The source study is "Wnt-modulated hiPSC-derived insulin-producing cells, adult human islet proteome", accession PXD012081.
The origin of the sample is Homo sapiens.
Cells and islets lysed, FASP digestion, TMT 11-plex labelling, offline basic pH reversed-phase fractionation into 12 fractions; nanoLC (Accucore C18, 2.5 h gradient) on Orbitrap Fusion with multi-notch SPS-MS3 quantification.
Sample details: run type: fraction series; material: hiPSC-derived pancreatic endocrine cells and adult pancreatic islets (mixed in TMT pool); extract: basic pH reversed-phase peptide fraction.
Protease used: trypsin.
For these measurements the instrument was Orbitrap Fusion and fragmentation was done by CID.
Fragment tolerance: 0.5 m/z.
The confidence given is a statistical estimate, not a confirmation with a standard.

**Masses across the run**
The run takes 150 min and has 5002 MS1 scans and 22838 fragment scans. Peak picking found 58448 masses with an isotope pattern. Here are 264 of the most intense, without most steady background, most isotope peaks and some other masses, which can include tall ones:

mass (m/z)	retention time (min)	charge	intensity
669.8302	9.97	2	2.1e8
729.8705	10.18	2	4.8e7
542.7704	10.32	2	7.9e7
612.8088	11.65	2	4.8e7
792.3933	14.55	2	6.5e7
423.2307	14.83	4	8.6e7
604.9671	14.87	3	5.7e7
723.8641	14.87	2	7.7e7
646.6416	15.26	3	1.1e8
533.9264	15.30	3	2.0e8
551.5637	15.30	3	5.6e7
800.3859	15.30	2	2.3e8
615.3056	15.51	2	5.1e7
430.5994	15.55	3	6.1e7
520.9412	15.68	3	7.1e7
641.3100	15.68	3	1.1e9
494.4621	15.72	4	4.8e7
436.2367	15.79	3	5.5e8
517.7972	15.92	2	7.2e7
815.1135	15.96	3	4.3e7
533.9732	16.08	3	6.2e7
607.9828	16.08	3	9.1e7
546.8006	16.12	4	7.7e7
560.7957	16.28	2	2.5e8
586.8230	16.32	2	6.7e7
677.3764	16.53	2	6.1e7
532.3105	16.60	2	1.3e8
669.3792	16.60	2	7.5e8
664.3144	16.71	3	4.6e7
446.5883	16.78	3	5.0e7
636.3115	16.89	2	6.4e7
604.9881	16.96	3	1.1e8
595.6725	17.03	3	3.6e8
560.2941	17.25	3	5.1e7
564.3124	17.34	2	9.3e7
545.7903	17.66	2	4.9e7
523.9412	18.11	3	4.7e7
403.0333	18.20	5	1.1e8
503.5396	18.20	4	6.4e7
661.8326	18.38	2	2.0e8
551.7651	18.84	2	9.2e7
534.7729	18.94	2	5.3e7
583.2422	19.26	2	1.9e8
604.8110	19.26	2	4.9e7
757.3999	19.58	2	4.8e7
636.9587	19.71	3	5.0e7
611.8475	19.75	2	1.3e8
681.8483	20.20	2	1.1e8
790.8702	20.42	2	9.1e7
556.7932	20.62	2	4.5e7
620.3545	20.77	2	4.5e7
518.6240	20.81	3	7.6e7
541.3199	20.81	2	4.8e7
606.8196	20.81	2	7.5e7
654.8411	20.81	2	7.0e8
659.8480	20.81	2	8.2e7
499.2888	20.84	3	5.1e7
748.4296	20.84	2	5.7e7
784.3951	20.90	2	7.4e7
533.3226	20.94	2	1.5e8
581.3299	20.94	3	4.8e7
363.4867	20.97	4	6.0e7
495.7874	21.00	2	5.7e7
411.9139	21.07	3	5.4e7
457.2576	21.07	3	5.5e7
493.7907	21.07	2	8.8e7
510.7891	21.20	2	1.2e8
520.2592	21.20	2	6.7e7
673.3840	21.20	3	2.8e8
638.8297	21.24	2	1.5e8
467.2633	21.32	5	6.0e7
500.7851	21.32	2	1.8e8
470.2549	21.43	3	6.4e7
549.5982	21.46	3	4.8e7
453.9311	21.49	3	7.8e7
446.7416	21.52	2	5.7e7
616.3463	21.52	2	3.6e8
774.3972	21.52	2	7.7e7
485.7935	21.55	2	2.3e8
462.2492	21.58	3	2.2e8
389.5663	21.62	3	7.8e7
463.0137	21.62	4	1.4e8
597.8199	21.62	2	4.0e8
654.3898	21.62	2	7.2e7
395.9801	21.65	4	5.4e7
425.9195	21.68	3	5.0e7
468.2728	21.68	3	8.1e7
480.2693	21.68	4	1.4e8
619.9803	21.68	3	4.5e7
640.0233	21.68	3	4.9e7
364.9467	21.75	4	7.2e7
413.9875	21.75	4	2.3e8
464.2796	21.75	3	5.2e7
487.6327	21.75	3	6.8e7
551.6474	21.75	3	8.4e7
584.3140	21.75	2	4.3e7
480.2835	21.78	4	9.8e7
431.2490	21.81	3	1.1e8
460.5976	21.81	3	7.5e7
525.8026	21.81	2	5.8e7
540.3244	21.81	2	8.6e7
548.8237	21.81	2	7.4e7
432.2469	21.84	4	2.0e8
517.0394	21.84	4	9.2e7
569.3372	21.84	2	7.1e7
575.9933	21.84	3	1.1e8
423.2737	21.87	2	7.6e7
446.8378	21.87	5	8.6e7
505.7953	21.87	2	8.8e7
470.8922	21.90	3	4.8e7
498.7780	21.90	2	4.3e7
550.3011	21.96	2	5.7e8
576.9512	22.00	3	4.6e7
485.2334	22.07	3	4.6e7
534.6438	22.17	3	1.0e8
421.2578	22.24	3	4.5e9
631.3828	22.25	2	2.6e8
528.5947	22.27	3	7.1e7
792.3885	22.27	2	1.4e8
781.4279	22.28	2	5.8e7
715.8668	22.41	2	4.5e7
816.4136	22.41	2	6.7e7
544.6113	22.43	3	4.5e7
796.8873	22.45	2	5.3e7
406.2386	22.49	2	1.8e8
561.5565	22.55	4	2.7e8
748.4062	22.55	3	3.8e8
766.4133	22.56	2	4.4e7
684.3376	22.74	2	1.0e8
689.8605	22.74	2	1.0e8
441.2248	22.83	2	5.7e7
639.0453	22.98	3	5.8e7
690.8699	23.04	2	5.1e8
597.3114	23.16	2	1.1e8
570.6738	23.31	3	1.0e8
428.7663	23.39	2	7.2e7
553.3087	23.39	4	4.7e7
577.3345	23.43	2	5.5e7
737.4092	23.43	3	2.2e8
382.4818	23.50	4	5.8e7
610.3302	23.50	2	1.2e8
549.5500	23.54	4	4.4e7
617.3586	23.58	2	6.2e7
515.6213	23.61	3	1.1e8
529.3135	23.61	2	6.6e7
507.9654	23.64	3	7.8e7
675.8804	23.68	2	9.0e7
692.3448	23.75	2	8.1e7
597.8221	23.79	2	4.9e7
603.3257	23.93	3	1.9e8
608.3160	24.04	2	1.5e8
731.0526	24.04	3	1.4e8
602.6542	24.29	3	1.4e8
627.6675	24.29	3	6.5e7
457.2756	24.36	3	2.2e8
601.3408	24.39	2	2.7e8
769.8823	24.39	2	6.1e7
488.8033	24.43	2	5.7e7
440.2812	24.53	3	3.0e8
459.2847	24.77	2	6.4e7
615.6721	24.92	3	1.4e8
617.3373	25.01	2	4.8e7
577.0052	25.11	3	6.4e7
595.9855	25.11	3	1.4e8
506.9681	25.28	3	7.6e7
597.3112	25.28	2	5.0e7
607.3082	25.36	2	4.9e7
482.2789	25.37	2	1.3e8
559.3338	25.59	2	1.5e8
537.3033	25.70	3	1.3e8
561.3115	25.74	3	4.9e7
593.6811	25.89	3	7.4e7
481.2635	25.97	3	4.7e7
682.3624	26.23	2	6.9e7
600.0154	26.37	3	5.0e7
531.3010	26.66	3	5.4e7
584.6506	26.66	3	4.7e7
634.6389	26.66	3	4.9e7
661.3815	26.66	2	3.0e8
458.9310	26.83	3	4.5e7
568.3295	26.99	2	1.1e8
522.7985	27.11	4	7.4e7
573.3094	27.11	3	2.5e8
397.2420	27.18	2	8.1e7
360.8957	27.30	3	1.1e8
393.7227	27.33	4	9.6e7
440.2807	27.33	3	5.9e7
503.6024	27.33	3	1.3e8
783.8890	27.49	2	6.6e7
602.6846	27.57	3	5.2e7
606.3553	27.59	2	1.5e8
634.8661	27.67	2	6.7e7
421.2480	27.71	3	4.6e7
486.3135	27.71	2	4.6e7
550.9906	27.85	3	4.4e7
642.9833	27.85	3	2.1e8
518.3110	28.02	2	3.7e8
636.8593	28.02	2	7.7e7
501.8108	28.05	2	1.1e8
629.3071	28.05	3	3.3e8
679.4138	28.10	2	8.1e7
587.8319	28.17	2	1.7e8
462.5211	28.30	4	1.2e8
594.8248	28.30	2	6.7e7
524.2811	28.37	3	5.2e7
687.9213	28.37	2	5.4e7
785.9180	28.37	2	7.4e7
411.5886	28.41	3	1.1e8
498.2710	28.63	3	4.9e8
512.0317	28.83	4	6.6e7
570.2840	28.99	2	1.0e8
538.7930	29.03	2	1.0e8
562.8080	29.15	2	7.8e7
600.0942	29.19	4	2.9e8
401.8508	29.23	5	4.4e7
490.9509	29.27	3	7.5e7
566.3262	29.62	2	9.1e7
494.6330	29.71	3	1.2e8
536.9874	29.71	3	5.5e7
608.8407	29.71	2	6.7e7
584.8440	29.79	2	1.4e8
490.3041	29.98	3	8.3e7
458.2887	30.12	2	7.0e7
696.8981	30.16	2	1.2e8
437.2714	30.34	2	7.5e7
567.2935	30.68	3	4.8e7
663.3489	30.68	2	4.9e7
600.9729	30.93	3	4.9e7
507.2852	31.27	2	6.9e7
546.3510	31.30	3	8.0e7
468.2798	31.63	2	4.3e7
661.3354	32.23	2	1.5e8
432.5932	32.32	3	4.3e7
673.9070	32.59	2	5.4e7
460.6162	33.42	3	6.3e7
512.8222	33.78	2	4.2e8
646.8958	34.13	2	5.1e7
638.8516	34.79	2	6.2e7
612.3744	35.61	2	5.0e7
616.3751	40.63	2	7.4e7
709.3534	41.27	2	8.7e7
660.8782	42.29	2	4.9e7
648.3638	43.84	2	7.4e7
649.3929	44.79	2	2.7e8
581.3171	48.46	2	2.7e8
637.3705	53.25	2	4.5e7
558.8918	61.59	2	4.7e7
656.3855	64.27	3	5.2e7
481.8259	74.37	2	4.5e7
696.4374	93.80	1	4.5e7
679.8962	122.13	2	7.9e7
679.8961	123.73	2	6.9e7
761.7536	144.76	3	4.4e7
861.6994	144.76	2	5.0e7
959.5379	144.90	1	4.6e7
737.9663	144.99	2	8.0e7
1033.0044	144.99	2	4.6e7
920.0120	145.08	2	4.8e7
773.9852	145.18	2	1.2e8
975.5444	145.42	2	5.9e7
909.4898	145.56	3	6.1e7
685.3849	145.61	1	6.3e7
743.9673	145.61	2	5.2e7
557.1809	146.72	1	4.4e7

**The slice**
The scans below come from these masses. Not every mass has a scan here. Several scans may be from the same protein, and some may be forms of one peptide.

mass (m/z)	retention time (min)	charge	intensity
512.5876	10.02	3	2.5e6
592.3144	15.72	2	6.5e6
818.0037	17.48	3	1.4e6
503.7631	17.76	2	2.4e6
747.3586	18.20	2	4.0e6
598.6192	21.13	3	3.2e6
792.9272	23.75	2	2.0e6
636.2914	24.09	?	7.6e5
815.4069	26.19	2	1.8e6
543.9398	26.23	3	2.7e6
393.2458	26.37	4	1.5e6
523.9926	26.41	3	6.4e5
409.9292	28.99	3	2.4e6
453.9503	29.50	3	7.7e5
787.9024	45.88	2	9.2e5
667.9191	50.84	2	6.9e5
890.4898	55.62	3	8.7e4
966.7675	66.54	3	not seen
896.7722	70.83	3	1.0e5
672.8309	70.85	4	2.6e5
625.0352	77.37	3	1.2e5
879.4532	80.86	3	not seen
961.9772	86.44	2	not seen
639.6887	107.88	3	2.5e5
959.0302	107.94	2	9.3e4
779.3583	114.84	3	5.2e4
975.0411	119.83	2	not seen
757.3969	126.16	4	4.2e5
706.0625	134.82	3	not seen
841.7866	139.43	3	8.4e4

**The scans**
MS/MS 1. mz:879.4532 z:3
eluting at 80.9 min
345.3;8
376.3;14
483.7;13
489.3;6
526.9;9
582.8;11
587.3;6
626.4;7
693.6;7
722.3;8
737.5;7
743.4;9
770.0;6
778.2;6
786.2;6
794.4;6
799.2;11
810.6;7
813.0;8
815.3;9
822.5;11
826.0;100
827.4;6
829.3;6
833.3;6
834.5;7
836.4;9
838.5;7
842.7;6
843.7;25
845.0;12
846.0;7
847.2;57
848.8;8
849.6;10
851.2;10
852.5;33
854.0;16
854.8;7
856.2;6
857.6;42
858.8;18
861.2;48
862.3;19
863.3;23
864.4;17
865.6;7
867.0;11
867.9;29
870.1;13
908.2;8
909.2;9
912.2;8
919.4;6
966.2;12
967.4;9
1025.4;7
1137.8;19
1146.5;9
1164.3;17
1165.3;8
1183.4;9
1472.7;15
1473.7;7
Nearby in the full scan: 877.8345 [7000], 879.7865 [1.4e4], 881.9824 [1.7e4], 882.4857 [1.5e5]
Candidate peptides:
  (+229.16)-N(+0.98)QNPDLTGLC(+57.02)EPTPQDHIK(+229.16), 70%
  (+229.16)-NQN(+0.98)PDLTGLC(+57.02)EPTPQDHIK(+229.16), 20%
  (+229.16)-NQ(+0.98)NPDLTGLC(+57.02)EPTPQDHIK(+229.16), 5%
Too few site-determining ions to place the modification firmly.
Peak annotations, taking the likeliest candidate: 376.3 y1; 489.3 y2; 626.4 y3; 966.2 y6; 483.7 y6++; 1164.3 y8; 582.8 y8++; 863.3 y13++; 919.4 y14++; 1025.4 y16++; 587.3 b3; 799.2 b5; 912.2 b6; 1183.4 b9; 1472.7 b11; 852.5 y5-NH3; 854.0 y13-H2O++; 1146.5 y18++ or y8-H2O; 967.4 y6 isotope; 1165.3 y8 isotope; 1473.7 b11 isotope

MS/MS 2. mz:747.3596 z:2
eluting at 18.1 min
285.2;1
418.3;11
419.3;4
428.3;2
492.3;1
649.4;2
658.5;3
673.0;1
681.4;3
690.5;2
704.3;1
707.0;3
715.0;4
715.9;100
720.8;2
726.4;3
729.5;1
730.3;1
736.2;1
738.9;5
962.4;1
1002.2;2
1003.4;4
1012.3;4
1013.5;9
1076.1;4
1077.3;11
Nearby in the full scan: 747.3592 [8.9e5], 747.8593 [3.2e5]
Candidate peptides:
  (+229.16)-M(+15.99)DLVQEDQRD, 40%
  none of these, 60%
Peak annotations: 418.3 y3; 704.3 b4; 419.3 y3 isotope

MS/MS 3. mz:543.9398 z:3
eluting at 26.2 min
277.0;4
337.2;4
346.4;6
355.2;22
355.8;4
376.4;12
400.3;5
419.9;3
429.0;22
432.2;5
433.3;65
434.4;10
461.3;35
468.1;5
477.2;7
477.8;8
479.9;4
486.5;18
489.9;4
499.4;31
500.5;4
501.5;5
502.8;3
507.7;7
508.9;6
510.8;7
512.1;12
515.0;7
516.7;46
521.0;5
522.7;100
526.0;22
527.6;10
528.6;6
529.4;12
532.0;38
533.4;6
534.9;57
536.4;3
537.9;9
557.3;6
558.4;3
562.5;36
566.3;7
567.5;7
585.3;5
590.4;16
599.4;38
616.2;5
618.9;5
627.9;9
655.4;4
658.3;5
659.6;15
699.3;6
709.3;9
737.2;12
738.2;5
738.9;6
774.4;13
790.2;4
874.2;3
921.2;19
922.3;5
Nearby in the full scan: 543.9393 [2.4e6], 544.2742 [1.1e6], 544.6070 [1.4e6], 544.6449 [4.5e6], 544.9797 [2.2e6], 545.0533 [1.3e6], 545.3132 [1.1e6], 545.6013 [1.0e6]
Candidate peptides:
  (+229.16)-VAVC(+57.02)DM(+15.99)M(+15.99)EGK(+229.16), 99%
Peak annotations: 376.4 y1; 433.3 y2; 562.5 y3; 709.3 y4; 355.2 y4++; 429.0 y5++; 486.5 y6++; 566.3 y7++; 400.3 b2; 499.4 b3; 659.6 b4; 774.4 b5; 461.3 b6++; 534.9 b7++; 599.4 b8++; 627.9 b9++; 526.0 b7-H2O++; 590.4 b8-H2O++; 434.4 y2 isotope; 500.5 b3 isotope

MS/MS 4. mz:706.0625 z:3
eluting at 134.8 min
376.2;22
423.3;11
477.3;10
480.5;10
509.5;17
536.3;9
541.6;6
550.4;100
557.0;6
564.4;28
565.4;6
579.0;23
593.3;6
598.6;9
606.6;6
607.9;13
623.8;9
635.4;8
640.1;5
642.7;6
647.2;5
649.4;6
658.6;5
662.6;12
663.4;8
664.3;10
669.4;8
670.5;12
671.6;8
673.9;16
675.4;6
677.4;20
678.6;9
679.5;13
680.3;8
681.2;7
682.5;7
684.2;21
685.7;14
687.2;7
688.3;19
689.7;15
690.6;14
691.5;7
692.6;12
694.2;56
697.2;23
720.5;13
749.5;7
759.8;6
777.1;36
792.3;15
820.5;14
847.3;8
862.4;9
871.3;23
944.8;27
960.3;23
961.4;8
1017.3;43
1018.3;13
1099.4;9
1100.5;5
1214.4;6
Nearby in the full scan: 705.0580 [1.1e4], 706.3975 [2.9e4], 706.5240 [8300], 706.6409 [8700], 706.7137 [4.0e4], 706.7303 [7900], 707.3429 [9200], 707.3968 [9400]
Candidate peptides:
  (+229.16)-AVSAEC(+57.02)LGPPLDISTK(+229.16), 99%
Peak annotations: 376.2 y1; 477.3 y2; 564.4 y3; 677.4 y4; 792.3 y5; 550.4 y8++; 579.0 y9++; 635.4 y10++; 687.2 b5; 847.3 b6; 960.3 b7; 1017.3 b8; 509.5 b8++; 720.5 b12++; 777.1 b13++; 820.5 b14++; 871.3 b15++; 669.4 b5-H2O; 565.4 y3 isotope; 961.4 b7 isotope; 1018.3 b8 isotope

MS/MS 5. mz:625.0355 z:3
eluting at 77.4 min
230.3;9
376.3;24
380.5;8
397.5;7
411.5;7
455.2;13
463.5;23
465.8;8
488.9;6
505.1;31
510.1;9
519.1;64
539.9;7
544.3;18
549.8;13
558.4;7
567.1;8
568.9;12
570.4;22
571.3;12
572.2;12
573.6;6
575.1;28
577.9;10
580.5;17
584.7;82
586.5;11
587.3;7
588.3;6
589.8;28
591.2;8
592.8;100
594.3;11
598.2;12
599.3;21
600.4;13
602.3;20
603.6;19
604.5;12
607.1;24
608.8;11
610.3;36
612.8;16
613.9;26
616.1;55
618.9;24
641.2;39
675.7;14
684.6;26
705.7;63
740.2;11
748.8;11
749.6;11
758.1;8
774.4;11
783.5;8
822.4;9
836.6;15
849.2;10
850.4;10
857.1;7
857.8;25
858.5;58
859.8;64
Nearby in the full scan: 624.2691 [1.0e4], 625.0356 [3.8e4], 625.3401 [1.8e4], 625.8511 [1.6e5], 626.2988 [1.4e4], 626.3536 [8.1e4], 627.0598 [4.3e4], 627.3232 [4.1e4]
Candidate peptides:
  (+229.16)-K(+229.16)SFSQMISEK(+229.16) at M+1, 99%
Peak annotations: 376.3 y1; 705.7 y4; 836.6 y5; 411.5 b3++; 455.2 b4++; 519.1 b5++; 584.7 b6++; 641.2 b7++; 684.6 b8++; 618.9 precursor-H2O+++

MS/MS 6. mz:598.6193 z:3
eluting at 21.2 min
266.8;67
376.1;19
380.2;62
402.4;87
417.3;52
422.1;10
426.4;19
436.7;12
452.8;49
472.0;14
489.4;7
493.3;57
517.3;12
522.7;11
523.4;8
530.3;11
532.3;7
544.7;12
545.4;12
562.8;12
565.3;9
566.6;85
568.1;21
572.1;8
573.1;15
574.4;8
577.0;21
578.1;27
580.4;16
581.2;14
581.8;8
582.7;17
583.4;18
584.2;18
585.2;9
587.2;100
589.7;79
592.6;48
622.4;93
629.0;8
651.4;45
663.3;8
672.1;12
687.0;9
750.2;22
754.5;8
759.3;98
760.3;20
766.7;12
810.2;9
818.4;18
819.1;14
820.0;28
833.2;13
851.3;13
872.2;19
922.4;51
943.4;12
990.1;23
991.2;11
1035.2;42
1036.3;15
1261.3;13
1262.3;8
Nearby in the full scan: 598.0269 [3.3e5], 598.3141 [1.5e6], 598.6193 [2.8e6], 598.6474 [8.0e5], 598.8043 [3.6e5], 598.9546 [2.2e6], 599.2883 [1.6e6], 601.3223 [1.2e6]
Candidate peptides:
  (+229.16)-DNAGYTALHEAC(+57.02)SR, 99%
Peak annotations: 422.1 y3; 493.3 y4; 622.4 y5; 759.3 y6; 380.2 y6++; 872.2 y7; 436.7 y7++; 943.4 y8; 472.0 y8++; 522.7 y9++; 530.3 b3; 587.2 b4; 750.2 b5; 851.3 b6; 922.4 b7; 651.4 b10++; 687.0 b11++; 766.7 b12++; 810.2 b13++; 452.8 b7-H2O++; 592.6 precursor-H2O+++; 760.3 y6 isotope

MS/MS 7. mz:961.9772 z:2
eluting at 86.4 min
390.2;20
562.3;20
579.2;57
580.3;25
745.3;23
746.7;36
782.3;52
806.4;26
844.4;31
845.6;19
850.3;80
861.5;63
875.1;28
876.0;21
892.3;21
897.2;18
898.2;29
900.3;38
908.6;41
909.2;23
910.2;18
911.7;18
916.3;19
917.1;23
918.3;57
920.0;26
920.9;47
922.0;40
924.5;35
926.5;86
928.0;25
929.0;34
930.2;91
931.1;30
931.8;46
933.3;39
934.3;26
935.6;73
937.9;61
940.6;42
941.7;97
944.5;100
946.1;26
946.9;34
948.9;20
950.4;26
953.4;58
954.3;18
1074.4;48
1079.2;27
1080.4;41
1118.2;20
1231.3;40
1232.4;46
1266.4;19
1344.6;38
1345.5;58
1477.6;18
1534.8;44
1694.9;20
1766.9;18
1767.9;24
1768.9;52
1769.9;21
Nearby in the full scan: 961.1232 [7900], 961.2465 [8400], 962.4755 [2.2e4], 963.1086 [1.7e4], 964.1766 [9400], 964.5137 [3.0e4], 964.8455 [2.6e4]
Candidate peptides:
  (+229.16)-C(+57.02)GPNSVC(+57.02)INLPGSYR, 90%
Peak annotations: 579.2 y5; 806.4 y7; 390.2 b1; 745.3 b5; 844.4 b6; 1344.6 b10; 562.3 y5-NH3; 953.4 precursor-H2O++; 580.3 y5 isotope; 845.6 b6 isotope

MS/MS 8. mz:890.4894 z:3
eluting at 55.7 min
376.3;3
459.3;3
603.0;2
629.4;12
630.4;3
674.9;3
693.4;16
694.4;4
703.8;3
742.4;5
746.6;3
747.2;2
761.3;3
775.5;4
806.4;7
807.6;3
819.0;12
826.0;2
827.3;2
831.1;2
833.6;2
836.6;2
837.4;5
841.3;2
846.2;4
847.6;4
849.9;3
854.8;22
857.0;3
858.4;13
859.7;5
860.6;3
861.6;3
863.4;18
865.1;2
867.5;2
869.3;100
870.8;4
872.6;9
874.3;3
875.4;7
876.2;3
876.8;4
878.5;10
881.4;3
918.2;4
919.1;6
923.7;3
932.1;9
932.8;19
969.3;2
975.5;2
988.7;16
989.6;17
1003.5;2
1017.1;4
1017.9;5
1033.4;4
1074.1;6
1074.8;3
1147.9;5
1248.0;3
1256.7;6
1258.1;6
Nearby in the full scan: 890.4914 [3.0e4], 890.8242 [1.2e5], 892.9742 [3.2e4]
Candidate peptides:
  (+229.16)-K(+229.16)SSGAGGGSGSGGSGSGGLIGLM(+15.99)K(+229.16), 99%
Peak annotations: 376.3 y1; 693.4 y4; 806.4 y5; 1003.5 b7; 674.9 b12++; 775.5 b15++; 819.0 b16++; 847.6 b17++; 932.8 b19++; 1074.1 b22++; 872.6 b5-NH3; 694.4 y4 isotope; 807.6 y5 isotope

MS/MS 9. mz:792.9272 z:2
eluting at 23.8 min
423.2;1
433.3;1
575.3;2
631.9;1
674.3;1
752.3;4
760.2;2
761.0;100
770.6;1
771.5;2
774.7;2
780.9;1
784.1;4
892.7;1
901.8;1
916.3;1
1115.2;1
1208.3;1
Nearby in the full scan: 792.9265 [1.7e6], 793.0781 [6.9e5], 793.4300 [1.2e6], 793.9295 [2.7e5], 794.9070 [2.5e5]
Candidate peptides:
  (+229.16)-M(+15.99)YENQQLGK(+229.16), 90%
Peak annotations: 784.1 precursor-H2O++

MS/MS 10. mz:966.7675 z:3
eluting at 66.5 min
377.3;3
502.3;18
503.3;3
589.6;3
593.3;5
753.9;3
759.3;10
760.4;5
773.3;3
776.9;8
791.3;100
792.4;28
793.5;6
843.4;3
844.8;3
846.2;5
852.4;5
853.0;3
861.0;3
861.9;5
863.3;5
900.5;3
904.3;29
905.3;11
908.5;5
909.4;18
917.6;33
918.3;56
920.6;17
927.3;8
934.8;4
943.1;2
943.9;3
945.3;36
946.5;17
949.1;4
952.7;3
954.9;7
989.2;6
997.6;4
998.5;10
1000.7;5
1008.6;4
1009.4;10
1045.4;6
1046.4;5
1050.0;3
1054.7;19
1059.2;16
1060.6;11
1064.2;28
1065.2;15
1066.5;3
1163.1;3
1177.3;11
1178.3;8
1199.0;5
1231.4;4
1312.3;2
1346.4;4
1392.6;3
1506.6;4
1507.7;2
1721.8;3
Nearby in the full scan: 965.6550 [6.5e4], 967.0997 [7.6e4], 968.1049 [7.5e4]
Candidate peptides:
  (+229.16)-GTNPC(+57.02)SVNN(+0.98)GDC(+57.02)SQLC(+57.02)LPTSETTR, 60%
  (+229.16)-GTNPC(+57.02)SVN(+0.98)NGDC(+57.02)SQLC(+57.02)LPTSETTR, 20%
  none of these, 20%
Too few site-determining ions to place the modification firmly.
Peak annotations, taking the likeliest candidate: 593.3 y5; 791.3 y7; 904.3 y8; 1064.2 y9; 1177.3 y10; 1392.6 y12; 776.9 y13++; 920.6 y16++; 1199.0 y21++; 502.3 b3; 759.3 b5; 846.2 b6; 945.3 b7; 1059.2 b8; 1231.4 b10; 1346.4 b11; 1506.6 b12; 753.9 b12++; 918.3 b15++; 1054.7 b17++; 773.3 y7-H2O; 927.3 b7-H2O; 852.4 b14-H2O++; 1045.4 b17-H2O++; 503.3 b3 isotope; 760.4 b5 isotope; 792.4 y7 isotope; 905.3 y8 isotope; 1065.2 y9 isotope; 1178.3 y10 isotope; 1507.7 b12 isotope

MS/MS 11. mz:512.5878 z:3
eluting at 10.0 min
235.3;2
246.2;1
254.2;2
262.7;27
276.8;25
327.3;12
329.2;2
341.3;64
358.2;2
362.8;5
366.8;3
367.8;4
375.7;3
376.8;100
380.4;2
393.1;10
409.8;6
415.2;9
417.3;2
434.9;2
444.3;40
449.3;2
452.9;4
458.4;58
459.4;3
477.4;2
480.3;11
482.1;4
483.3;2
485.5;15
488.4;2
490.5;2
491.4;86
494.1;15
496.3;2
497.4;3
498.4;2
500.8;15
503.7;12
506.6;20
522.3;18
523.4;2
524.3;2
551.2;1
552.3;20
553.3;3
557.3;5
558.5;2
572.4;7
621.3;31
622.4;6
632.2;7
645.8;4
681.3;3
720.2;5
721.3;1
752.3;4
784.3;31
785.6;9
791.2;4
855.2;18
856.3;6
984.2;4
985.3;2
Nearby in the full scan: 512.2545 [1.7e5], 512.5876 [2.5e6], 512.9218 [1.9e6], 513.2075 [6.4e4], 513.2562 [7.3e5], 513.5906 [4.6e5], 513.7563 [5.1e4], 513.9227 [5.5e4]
Candidate peptides:
  (+229.16)-QGHEAYVEM(+15.99)AR, 99%
Peak annotations: 393.1 y3; 522.3 y4; 621.3 y5; 784.3 y6; 855.2 y7; 358.2 b1; 415.2 b2; 276.8 b3++; 341.3 b4++; 752.3 b5; 376.8 b5++; 458.4 b6++; 572.4 b8++; 645.8 b9++; 524.3 a3; 552.3 b3 or y9-H2O++; 506.6 precursor-H2O+++; 523.4 y4 isotope; 622.4 y5 isotope; 856.3 y7 isotope

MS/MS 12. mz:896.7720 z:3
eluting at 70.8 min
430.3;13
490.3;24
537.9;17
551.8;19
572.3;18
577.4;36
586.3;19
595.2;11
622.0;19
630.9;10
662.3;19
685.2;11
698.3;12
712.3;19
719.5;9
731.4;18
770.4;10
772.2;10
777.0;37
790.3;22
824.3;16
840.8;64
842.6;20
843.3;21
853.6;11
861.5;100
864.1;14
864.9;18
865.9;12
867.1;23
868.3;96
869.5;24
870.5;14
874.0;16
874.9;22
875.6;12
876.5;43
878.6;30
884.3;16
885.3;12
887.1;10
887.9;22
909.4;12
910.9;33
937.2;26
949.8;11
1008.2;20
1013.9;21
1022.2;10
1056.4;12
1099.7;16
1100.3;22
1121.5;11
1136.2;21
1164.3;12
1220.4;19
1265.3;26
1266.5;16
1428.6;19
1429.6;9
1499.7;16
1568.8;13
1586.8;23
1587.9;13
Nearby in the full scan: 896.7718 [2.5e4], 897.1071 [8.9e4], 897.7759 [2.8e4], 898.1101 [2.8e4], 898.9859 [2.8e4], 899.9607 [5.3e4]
Candidate peptides:
  (+229.16)-SLFPGHPHSAYEQAFQGDESVR, 99%
Peak annotations: 490.3 y4; 662.3 y6; 790.3 y7; 937.2 y8; 1136.2 y10; 1265.3 y11; 1428.6 y12; 1499.7 y13; 910.9 y16++; 1056.4 y19++; 430.3 b2; 577.4 b3; 731.4 b5; 868.3 b6; 551.8 b8++; 595.2 b9++; 630.9 b10++; 712.3 b11++; 777.0 b12++; 840.8 b13++; 876.5 b14++; 949.8 b15++; 1013.9 b16++; 1100.3 b18++; 1164.3 b19++; 772.2 y7-H2O; 1008.2 y9 or y18++; 869.5 b6 isotope; 1266.5 y11 isotope; 1429.6 y12 isotope

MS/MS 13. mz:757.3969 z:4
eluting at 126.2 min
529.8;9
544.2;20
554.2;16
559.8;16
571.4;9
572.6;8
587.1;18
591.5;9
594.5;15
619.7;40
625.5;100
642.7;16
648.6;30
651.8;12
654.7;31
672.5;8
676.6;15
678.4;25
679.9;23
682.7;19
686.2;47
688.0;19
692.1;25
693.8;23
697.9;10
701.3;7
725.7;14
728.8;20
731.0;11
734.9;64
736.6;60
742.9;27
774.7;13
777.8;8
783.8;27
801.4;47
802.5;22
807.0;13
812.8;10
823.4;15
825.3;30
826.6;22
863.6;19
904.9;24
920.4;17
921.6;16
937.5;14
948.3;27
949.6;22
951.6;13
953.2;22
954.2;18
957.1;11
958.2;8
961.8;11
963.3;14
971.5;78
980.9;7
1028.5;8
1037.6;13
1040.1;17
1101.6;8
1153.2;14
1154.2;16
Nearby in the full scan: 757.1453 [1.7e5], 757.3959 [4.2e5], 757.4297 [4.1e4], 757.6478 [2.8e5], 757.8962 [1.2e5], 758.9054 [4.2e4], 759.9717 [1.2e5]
Candidate peptides:
  (+229.16)-ISELEFHTDK(+229.16)VDSIQFSNTSNR at M+1, 45%
  (+229.16)-ISELEFHTDK(+229.16)VDSIQ(+0.98)FSNTSNR, 5%
  none of these, 50%
The 1 Da shift has two readings: isotope or deamidation.
Peak annotations, taking the likeliest candidate: 678.4 y6; 825.3 y7; 672.5 b4; 801.4 b5; 948.3 b6; 980.9 b13++; 920.4 y14++ or a6; 802.5 b5 isotope

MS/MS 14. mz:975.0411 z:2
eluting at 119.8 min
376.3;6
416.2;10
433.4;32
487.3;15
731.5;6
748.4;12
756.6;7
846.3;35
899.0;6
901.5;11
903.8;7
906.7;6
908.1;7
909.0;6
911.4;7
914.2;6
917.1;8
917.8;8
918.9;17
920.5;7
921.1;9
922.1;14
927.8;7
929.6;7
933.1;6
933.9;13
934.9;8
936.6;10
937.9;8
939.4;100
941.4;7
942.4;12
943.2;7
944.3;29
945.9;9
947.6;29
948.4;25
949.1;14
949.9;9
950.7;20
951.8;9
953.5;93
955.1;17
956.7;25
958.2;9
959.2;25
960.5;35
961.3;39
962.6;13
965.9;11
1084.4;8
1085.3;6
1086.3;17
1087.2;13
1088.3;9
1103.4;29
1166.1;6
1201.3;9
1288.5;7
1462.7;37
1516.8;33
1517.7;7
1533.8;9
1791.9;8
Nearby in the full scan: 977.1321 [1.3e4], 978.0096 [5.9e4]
Candidate peptides:
  (+229.16)-SVAPFDQNLSIDGK(+229.16), 99%
Peak annotations: 376.3 y1; 433.4 y2; 748.4 y5; 1462.7 y11; 1533.8 y12; 416.2 b2; 487.3 b3; 731.5 b5; 846.3 b6; 1516.8 b12; 965.9 precursor-H2O++; 1517.7 b12 isotope

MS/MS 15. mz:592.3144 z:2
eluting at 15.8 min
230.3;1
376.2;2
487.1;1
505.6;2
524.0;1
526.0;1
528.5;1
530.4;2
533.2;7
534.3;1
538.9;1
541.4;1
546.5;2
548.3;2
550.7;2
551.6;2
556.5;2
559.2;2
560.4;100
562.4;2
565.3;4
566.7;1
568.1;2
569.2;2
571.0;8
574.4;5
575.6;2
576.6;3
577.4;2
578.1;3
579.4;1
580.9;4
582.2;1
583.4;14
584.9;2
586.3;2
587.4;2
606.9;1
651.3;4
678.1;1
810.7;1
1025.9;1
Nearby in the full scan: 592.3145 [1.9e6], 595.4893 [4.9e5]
Candidate peptides:
  (+229.16)-GMDM(+15.99)GAK(+229.16), 85%
  none of these, 15%
Peak annotations: 651.3 y4; 533.2 b3; 583.4 precursor-H2O++; 534.3 b3 isotope

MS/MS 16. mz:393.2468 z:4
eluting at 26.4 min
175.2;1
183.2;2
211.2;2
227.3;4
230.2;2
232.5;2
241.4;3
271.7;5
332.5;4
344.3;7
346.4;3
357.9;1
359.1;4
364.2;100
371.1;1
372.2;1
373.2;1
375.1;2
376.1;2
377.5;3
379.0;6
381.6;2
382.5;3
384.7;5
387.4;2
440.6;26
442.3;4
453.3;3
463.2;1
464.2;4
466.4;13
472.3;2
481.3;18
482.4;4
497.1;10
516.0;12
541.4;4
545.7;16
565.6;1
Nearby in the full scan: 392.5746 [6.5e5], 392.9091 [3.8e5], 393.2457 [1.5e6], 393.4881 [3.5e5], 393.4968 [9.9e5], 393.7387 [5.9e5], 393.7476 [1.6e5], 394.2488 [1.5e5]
Candidate peptides:
  (+229.16)-NHPLYALK(+229.16)R, 99%
Peak annotations: 440.6 y5++; 497.1 y6++; 545.7 y7++; 364.2 y7+++; 344.3 b1; 481.3 b2; 346.4 b4++; 464.2 b2-NH3; 453.3 a2; 482.4 b2 isotope

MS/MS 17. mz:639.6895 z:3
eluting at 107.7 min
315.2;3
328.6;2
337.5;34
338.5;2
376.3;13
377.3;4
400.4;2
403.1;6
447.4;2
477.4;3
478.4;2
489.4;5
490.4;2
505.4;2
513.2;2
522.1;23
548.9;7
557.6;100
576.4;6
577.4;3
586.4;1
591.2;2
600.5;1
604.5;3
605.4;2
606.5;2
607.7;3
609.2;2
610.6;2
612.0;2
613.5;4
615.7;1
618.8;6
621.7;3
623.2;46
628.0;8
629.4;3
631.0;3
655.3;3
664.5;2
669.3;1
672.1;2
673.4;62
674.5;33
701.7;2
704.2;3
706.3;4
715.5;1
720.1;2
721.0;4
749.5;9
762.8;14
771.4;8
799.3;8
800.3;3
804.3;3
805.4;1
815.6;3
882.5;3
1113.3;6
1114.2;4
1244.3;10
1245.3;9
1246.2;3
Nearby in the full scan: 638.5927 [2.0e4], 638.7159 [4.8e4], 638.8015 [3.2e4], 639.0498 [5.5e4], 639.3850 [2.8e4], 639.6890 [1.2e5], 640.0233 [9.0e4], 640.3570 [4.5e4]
Candidate peptides:
  (+229.16)-LDQNVNEAMPSLK(+229.16), 99%
Peak annotations: 376.3 y1; 489.4 y2; 576.4 y3; 673.4 y4; 337.5 y4++; 804.3 y5; 799.3 b5; 522.1 b7++; 557.6 b8++; 1244.3 b9; 623.2 b9++; 655.3 y4-H2O; 315.2 a1; 762.8 b12-H2O++ or b12-NH3++; 771.4 b12++ or a5; 377.3 y1 isotope; 490.4 y2 isotope; 577.4 y3 isotope; 674.5 y4 isotope; 800.3 b5 isotope; 805.4 y5 isotope; 1245.3 b9 isotope

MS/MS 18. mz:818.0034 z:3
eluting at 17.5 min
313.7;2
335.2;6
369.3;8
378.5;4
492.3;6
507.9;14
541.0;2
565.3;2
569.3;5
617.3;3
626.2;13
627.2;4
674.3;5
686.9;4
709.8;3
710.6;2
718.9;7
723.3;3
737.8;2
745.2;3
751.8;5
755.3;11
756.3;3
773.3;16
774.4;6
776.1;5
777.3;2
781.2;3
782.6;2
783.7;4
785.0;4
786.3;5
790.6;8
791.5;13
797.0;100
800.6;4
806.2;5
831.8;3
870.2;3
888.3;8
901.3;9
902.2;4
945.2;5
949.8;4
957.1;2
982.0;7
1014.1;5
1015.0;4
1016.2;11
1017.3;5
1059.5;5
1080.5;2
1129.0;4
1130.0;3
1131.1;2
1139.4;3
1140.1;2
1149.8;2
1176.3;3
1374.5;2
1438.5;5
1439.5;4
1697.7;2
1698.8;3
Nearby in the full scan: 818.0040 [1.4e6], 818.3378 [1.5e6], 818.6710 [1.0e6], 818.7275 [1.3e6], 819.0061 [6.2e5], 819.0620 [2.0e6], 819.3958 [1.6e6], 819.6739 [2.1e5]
Candidate peptides:
  (+229.16)-LC(+57.02)NGVQDC(+57.02)M(+15.99)DGSDEGPHC(+57.02)R, 99%
Peak annotations: 335.2 y2; 569.3 y4; 626.2 y5; 755.3 y6; 870.2 y7; 507.9 y9++; 718.9 y12++; 617.3 b3; 674.3 b4; 773.3 b5; 901.3 b6; 1438.5 b10; 791.5 b12++; 1697.7 b13; 1059.5 b17++; 1139.4 b18++; 369.3 y6-H2O++; 709.8 y12-H2O++; 627.2 y5 isotope; 774.4 b5 isotope; 902.2 b6 isotope; 1439.5 b10 isotope; 1698.8 b13 isotope

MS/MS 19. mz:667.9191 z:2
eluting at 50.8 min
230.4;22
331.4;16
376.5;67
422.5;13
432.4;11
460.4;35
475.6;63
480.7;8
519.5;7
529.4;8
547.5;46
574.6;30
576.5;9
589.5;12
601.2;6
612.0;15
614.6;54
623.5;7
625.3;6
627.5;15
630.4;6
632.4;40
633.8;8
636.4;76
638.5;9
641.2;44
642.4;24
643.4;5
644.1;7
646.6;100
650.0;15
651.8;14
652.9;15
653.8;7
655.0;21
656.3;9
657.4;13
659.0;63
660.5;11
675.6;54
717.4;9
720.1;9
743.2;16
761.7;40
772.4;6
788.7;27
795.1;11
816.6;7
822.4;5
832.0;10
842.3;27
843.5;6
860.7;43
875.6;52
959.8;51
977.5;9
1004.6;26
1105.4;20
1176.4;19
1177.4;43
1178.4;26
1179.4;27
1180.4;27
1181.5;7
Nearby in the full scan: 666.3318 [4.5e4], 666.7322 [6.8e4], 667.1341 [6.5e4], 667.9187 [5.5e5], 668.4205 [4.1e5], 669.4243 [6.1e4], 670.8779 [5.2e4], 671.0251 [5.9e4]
Candidate peptides:
  (+229.16)-TESITVVK(+229.16), 99%
Peak annotations: 376.5 y1; 475.6 y2; 574.6 y3; 675.6 y4; 788.7 y5; 875.6 y6; 331.4 b1; 460.4 b2; 547.5 b3; 660.5 b4; 761.7 b5; 860.7 b6; 959.8 b7; 529.4 b3-H2O; 432.4 a2; 519.5 a3; 659.0 precursor-H2O++

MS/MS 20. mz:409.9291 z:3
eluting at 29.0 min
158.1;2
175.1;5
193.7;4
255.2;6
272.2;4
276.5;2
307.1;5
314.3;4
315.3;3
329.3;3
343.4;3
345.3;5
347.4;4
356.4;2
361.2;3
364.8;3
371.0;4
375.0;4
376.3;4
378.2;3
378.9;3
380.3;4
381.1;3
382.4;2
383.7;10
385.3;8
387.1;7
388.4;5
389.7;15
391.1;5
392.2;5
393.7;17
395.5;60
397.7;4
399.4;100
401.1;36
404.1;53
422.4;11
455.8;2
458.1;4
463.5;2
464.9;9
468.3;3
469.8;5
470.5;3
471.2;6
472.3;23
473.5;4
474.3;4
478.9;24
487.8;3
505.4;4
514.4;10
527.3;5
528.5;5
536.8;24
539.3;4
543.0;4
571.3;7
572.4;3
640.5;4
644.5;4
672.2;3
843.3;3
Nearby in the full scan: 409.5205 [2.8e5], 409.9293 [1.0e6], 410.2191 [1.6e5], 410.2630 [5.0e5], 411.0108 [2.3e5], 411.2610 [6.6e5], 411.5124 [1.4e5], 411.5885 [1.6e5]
Candidate peptides:
  (+229.16)-VRATSVLPR, 98%
Peak annotations: 175.1 y1; 272.2 y2; 385.3 y3; 571.3 y5; 422.4 b6++; 478.9 b7++; 404.1 precursor-H2O+++; 572.4 y5 isotope

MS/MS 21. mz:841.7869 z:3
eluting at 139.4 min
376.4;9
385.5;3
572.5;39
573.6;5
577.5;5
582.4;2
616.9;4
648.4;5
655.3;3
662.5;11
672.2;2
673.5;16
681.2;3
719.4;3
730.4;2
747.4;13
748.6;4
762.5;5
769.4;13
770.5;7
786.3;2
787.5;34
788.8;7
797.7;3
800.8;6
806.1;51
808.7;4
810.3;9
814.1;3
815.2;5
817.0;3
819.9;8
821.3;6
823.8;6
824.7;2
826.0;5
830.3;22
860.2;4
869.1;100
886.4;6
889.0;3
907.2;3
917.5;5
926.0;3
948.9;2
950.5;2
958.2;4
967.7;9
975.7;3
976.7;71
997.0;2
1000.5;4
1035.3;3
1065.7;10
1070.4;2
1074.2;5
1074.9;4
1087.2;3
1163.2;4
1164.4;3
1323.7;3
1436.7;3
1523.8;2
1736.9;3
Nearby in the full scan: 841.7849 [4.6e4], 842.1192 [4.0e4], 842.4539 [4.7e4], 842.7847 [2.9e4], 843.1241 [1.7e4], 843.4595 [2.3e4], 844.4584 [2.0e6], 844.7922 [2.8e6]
Candidate peptides:
  (+229.16)-SFLAVC(+57.02)QQC(+57.02)LSNVNTPVK(+229.16), 99%
Peak annotations: 376.4 y1; 572.5 y3; 673.5 y4; 787.5 y5; 1000.5 y7; 681.2 y10++; 889.0 y13++; 577.5 b3; 648.4 b4; 747.4 b5; 1323.7 b9; 662.5 b9++; 1436.7 b10; 1523.8 b11; 762.5 b11++; 819.9 b12++; 1736.9 b13; 869.1 b13++; 926.0 b14++; 976.7 b15++; 769.4 y5-H2O; 810.3 b12-H2O++; 967.7 b15-H2O++; 1065.7 b17-H2O++; 573.6 y3 isotope

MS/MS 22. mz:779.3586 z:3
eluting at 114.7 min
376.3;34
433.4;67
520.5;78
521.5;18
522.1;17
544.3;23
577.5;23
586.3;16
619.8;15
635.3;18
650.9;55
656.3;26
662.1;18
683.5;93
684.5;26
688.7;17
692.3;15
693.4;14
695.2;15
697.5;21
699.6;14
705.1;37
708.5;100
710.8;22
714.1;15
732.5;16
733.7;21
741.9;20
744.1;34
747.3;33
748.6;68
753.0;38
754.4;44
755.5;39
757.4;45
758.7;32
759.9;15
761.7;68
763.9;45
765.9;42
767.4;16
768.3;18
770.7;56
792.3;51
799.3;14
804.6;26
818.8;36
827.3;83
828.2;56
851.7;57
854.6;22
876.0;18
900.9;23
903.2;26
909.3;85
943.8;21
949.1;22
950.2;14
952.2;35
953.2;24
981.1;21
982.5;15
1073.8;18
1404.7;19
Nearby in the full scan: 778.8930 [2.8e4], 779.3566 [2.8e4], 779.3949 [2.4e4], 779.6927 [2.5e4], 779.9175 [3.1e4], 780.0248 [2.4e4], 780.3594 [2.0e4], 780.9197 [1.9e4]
Candidate peptides:
  (+42.01)-M(+15.99)EGC(+57.02)VSNLM(+15.99)VC(+57.02)NLAYSGK(+229.16), 99%
Peak annotations: 376.3 y1; 433.4 y2; 520.5 y3; 683.5 y4; 754.4 y5; 851.7 y13++; 635.3 b5; 827.3 b14++; 909.3 b15++; 952.2 b16++; 981.1 y15++ or b17++; 521.5 y3 isotope; 684.5 y4 isotope

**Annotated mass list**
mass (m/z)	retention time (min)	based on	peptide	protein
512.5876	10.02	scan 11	(+229.16)-QGHEAYVEM(+15.99)AR	PHIP
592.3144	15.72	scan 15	(+229.16)-GMDM(+15.99)GAK(+229.16)	LRP1
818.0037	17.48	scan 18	(+229.16)-LC(+57.02)NGVQDC(+57.02)M(+15.99)DGSDEGPHC(+57.02)R	LRP1
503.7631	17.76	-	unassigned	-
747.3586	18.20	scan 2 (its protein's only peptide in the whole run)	(+229.16)-M(+15.99)DLVQEDQRD (only a guess)	RRAGA (or a close relative), if the peptide is right (rests on one peptide)
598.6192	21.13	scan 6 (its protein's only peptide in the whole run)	(+229.16)-DNAGYTALHEAC(+57.02)SR	BCORL1 (rests on one peptide)
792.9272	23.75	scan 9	(+229.16)-M(+15.99)YENQQLGK(+229.16)	MYO9B
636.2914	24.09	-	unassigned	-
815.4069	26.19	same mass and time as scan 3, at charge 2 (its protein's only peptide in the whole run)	(+229.16)-VAVC(+57.02)DM(+15.99)M(+15.99)EGK(+229.16)	UBE2Z (rests on one peptide)
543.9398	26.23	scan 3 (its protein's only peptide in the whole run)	(+229.16)-VAVC(+57.02)DM(+15.99)M(+15.99)EGK(+229.16)	UBE2Z (rests on one peptide)
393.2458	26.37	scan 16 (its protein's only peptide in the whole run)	(+229.16)-NHPLYALK(+229.16)R	XPC (rests on one peptide)
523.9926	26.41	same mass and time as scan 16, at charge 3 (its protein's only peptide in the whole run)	(+229.16)-NHPLYALK(+229.16)R	XPC (rests on one peptide)
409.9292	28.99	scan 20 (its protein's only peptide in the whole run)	(+229.16)-VRATSVLPR	SPATA7 (rests on one peptide)
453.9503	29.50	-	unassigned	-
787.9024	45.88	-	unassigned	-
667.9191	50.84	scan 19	(+229.16)-TESITVVK(+229.16)	TECPR2
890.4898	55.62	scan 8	(+229.16)-K(+229.16)SSGAGGGSGSGGSGSGGLIGLM(+15.99)K(+229.16)	CBL
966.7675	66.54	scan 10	(+229.16)-GTNPC(+57.02)SVNN(+0.98)GDC(+57.02)SQLC(+57.02)LPTSETTR (site uncertain)	LRP1
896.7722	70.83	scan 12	(+229.16)-SLFPGHPHSAYEQAFQGDESVR	LRP1
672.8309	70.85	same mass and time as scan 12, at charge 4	(+229.16)-SLFPGHPHSAYEQAFQGDESVR	LRP1
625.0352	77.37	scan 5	(+229.16)-K(+229.16)SFSQMISEK(+229.16) at M+1	MYO9B
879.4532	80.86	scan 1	(+229.16)-N(+0.98)QNPDLTGLC(+57.02)EPTPQDHIK(+229.16) (site uncertain)	CBL
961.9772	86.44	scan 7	(+229.16)-C(+57.02)GPNSVC(+57.02)INLPGSYR	NID2
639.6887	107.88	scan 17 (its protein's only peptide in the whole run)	(+229.16)-LDQNVNEAMPSLK(+229.16)	KCT2 (or a close relative) (rests on one peptide)
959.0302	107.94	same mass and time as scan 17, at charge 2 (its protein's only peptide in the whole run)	(+229.16)-LDQNVNEAMPSLK(+229.16)	KCT2 (or a close relative) (rests on one peptide)
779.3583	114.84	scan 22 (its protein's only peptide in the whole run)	(+42.01)-M(+15.99)EGC(+57.02)VSNLM(+15.99)VC(+57.02)NLAYSGK(+229.16)	PSMD10 (rests on one peptide)
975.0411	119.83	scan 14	(+229.16)-SVAPFDQNLSIDGK(+229.16)	USP48
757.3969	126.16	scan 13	(+229.16)-ISELEFHTDK(+229.16)VDSIQFSNTSNR at M+1 (only a guess)	PHIP, if the peptide is right
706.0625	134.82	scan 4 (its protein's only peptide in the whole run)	(+229.16)-AVSAEC(+57.02)LGPPLDISTK(+229.16)	KIF21B (rests on one peptide)
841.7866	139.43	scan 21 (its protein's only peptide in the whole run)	(+229.16)-SFLAVC(+57.02)QQC(+57.02)LSNVNTPVK(+229.16)	STAG1 (rests on one peptide)

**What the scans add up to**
- Scans 1 and 8: 2 peptides of E3 ubiquitin-protein ligase CBL (CBL, P22681). These scans cover residues 7-30 and 344-362 of its 906 residues.
- Scans 5 and 9: 2 peptides of Unconventional myosin-IXb (MYO9B, Q13459). These scans cover residues 202-210 and 1042-1051 of its 2157 residues.
- Scans 10, 12, 15 and 18: 4 peptides of Prolow-density lipoprotein receptor-related protein 1 (LRP1, Q07954). These scans cover residues 91-109, 540-546, 1846-1869 and 3880-3901 of its 4544 residues.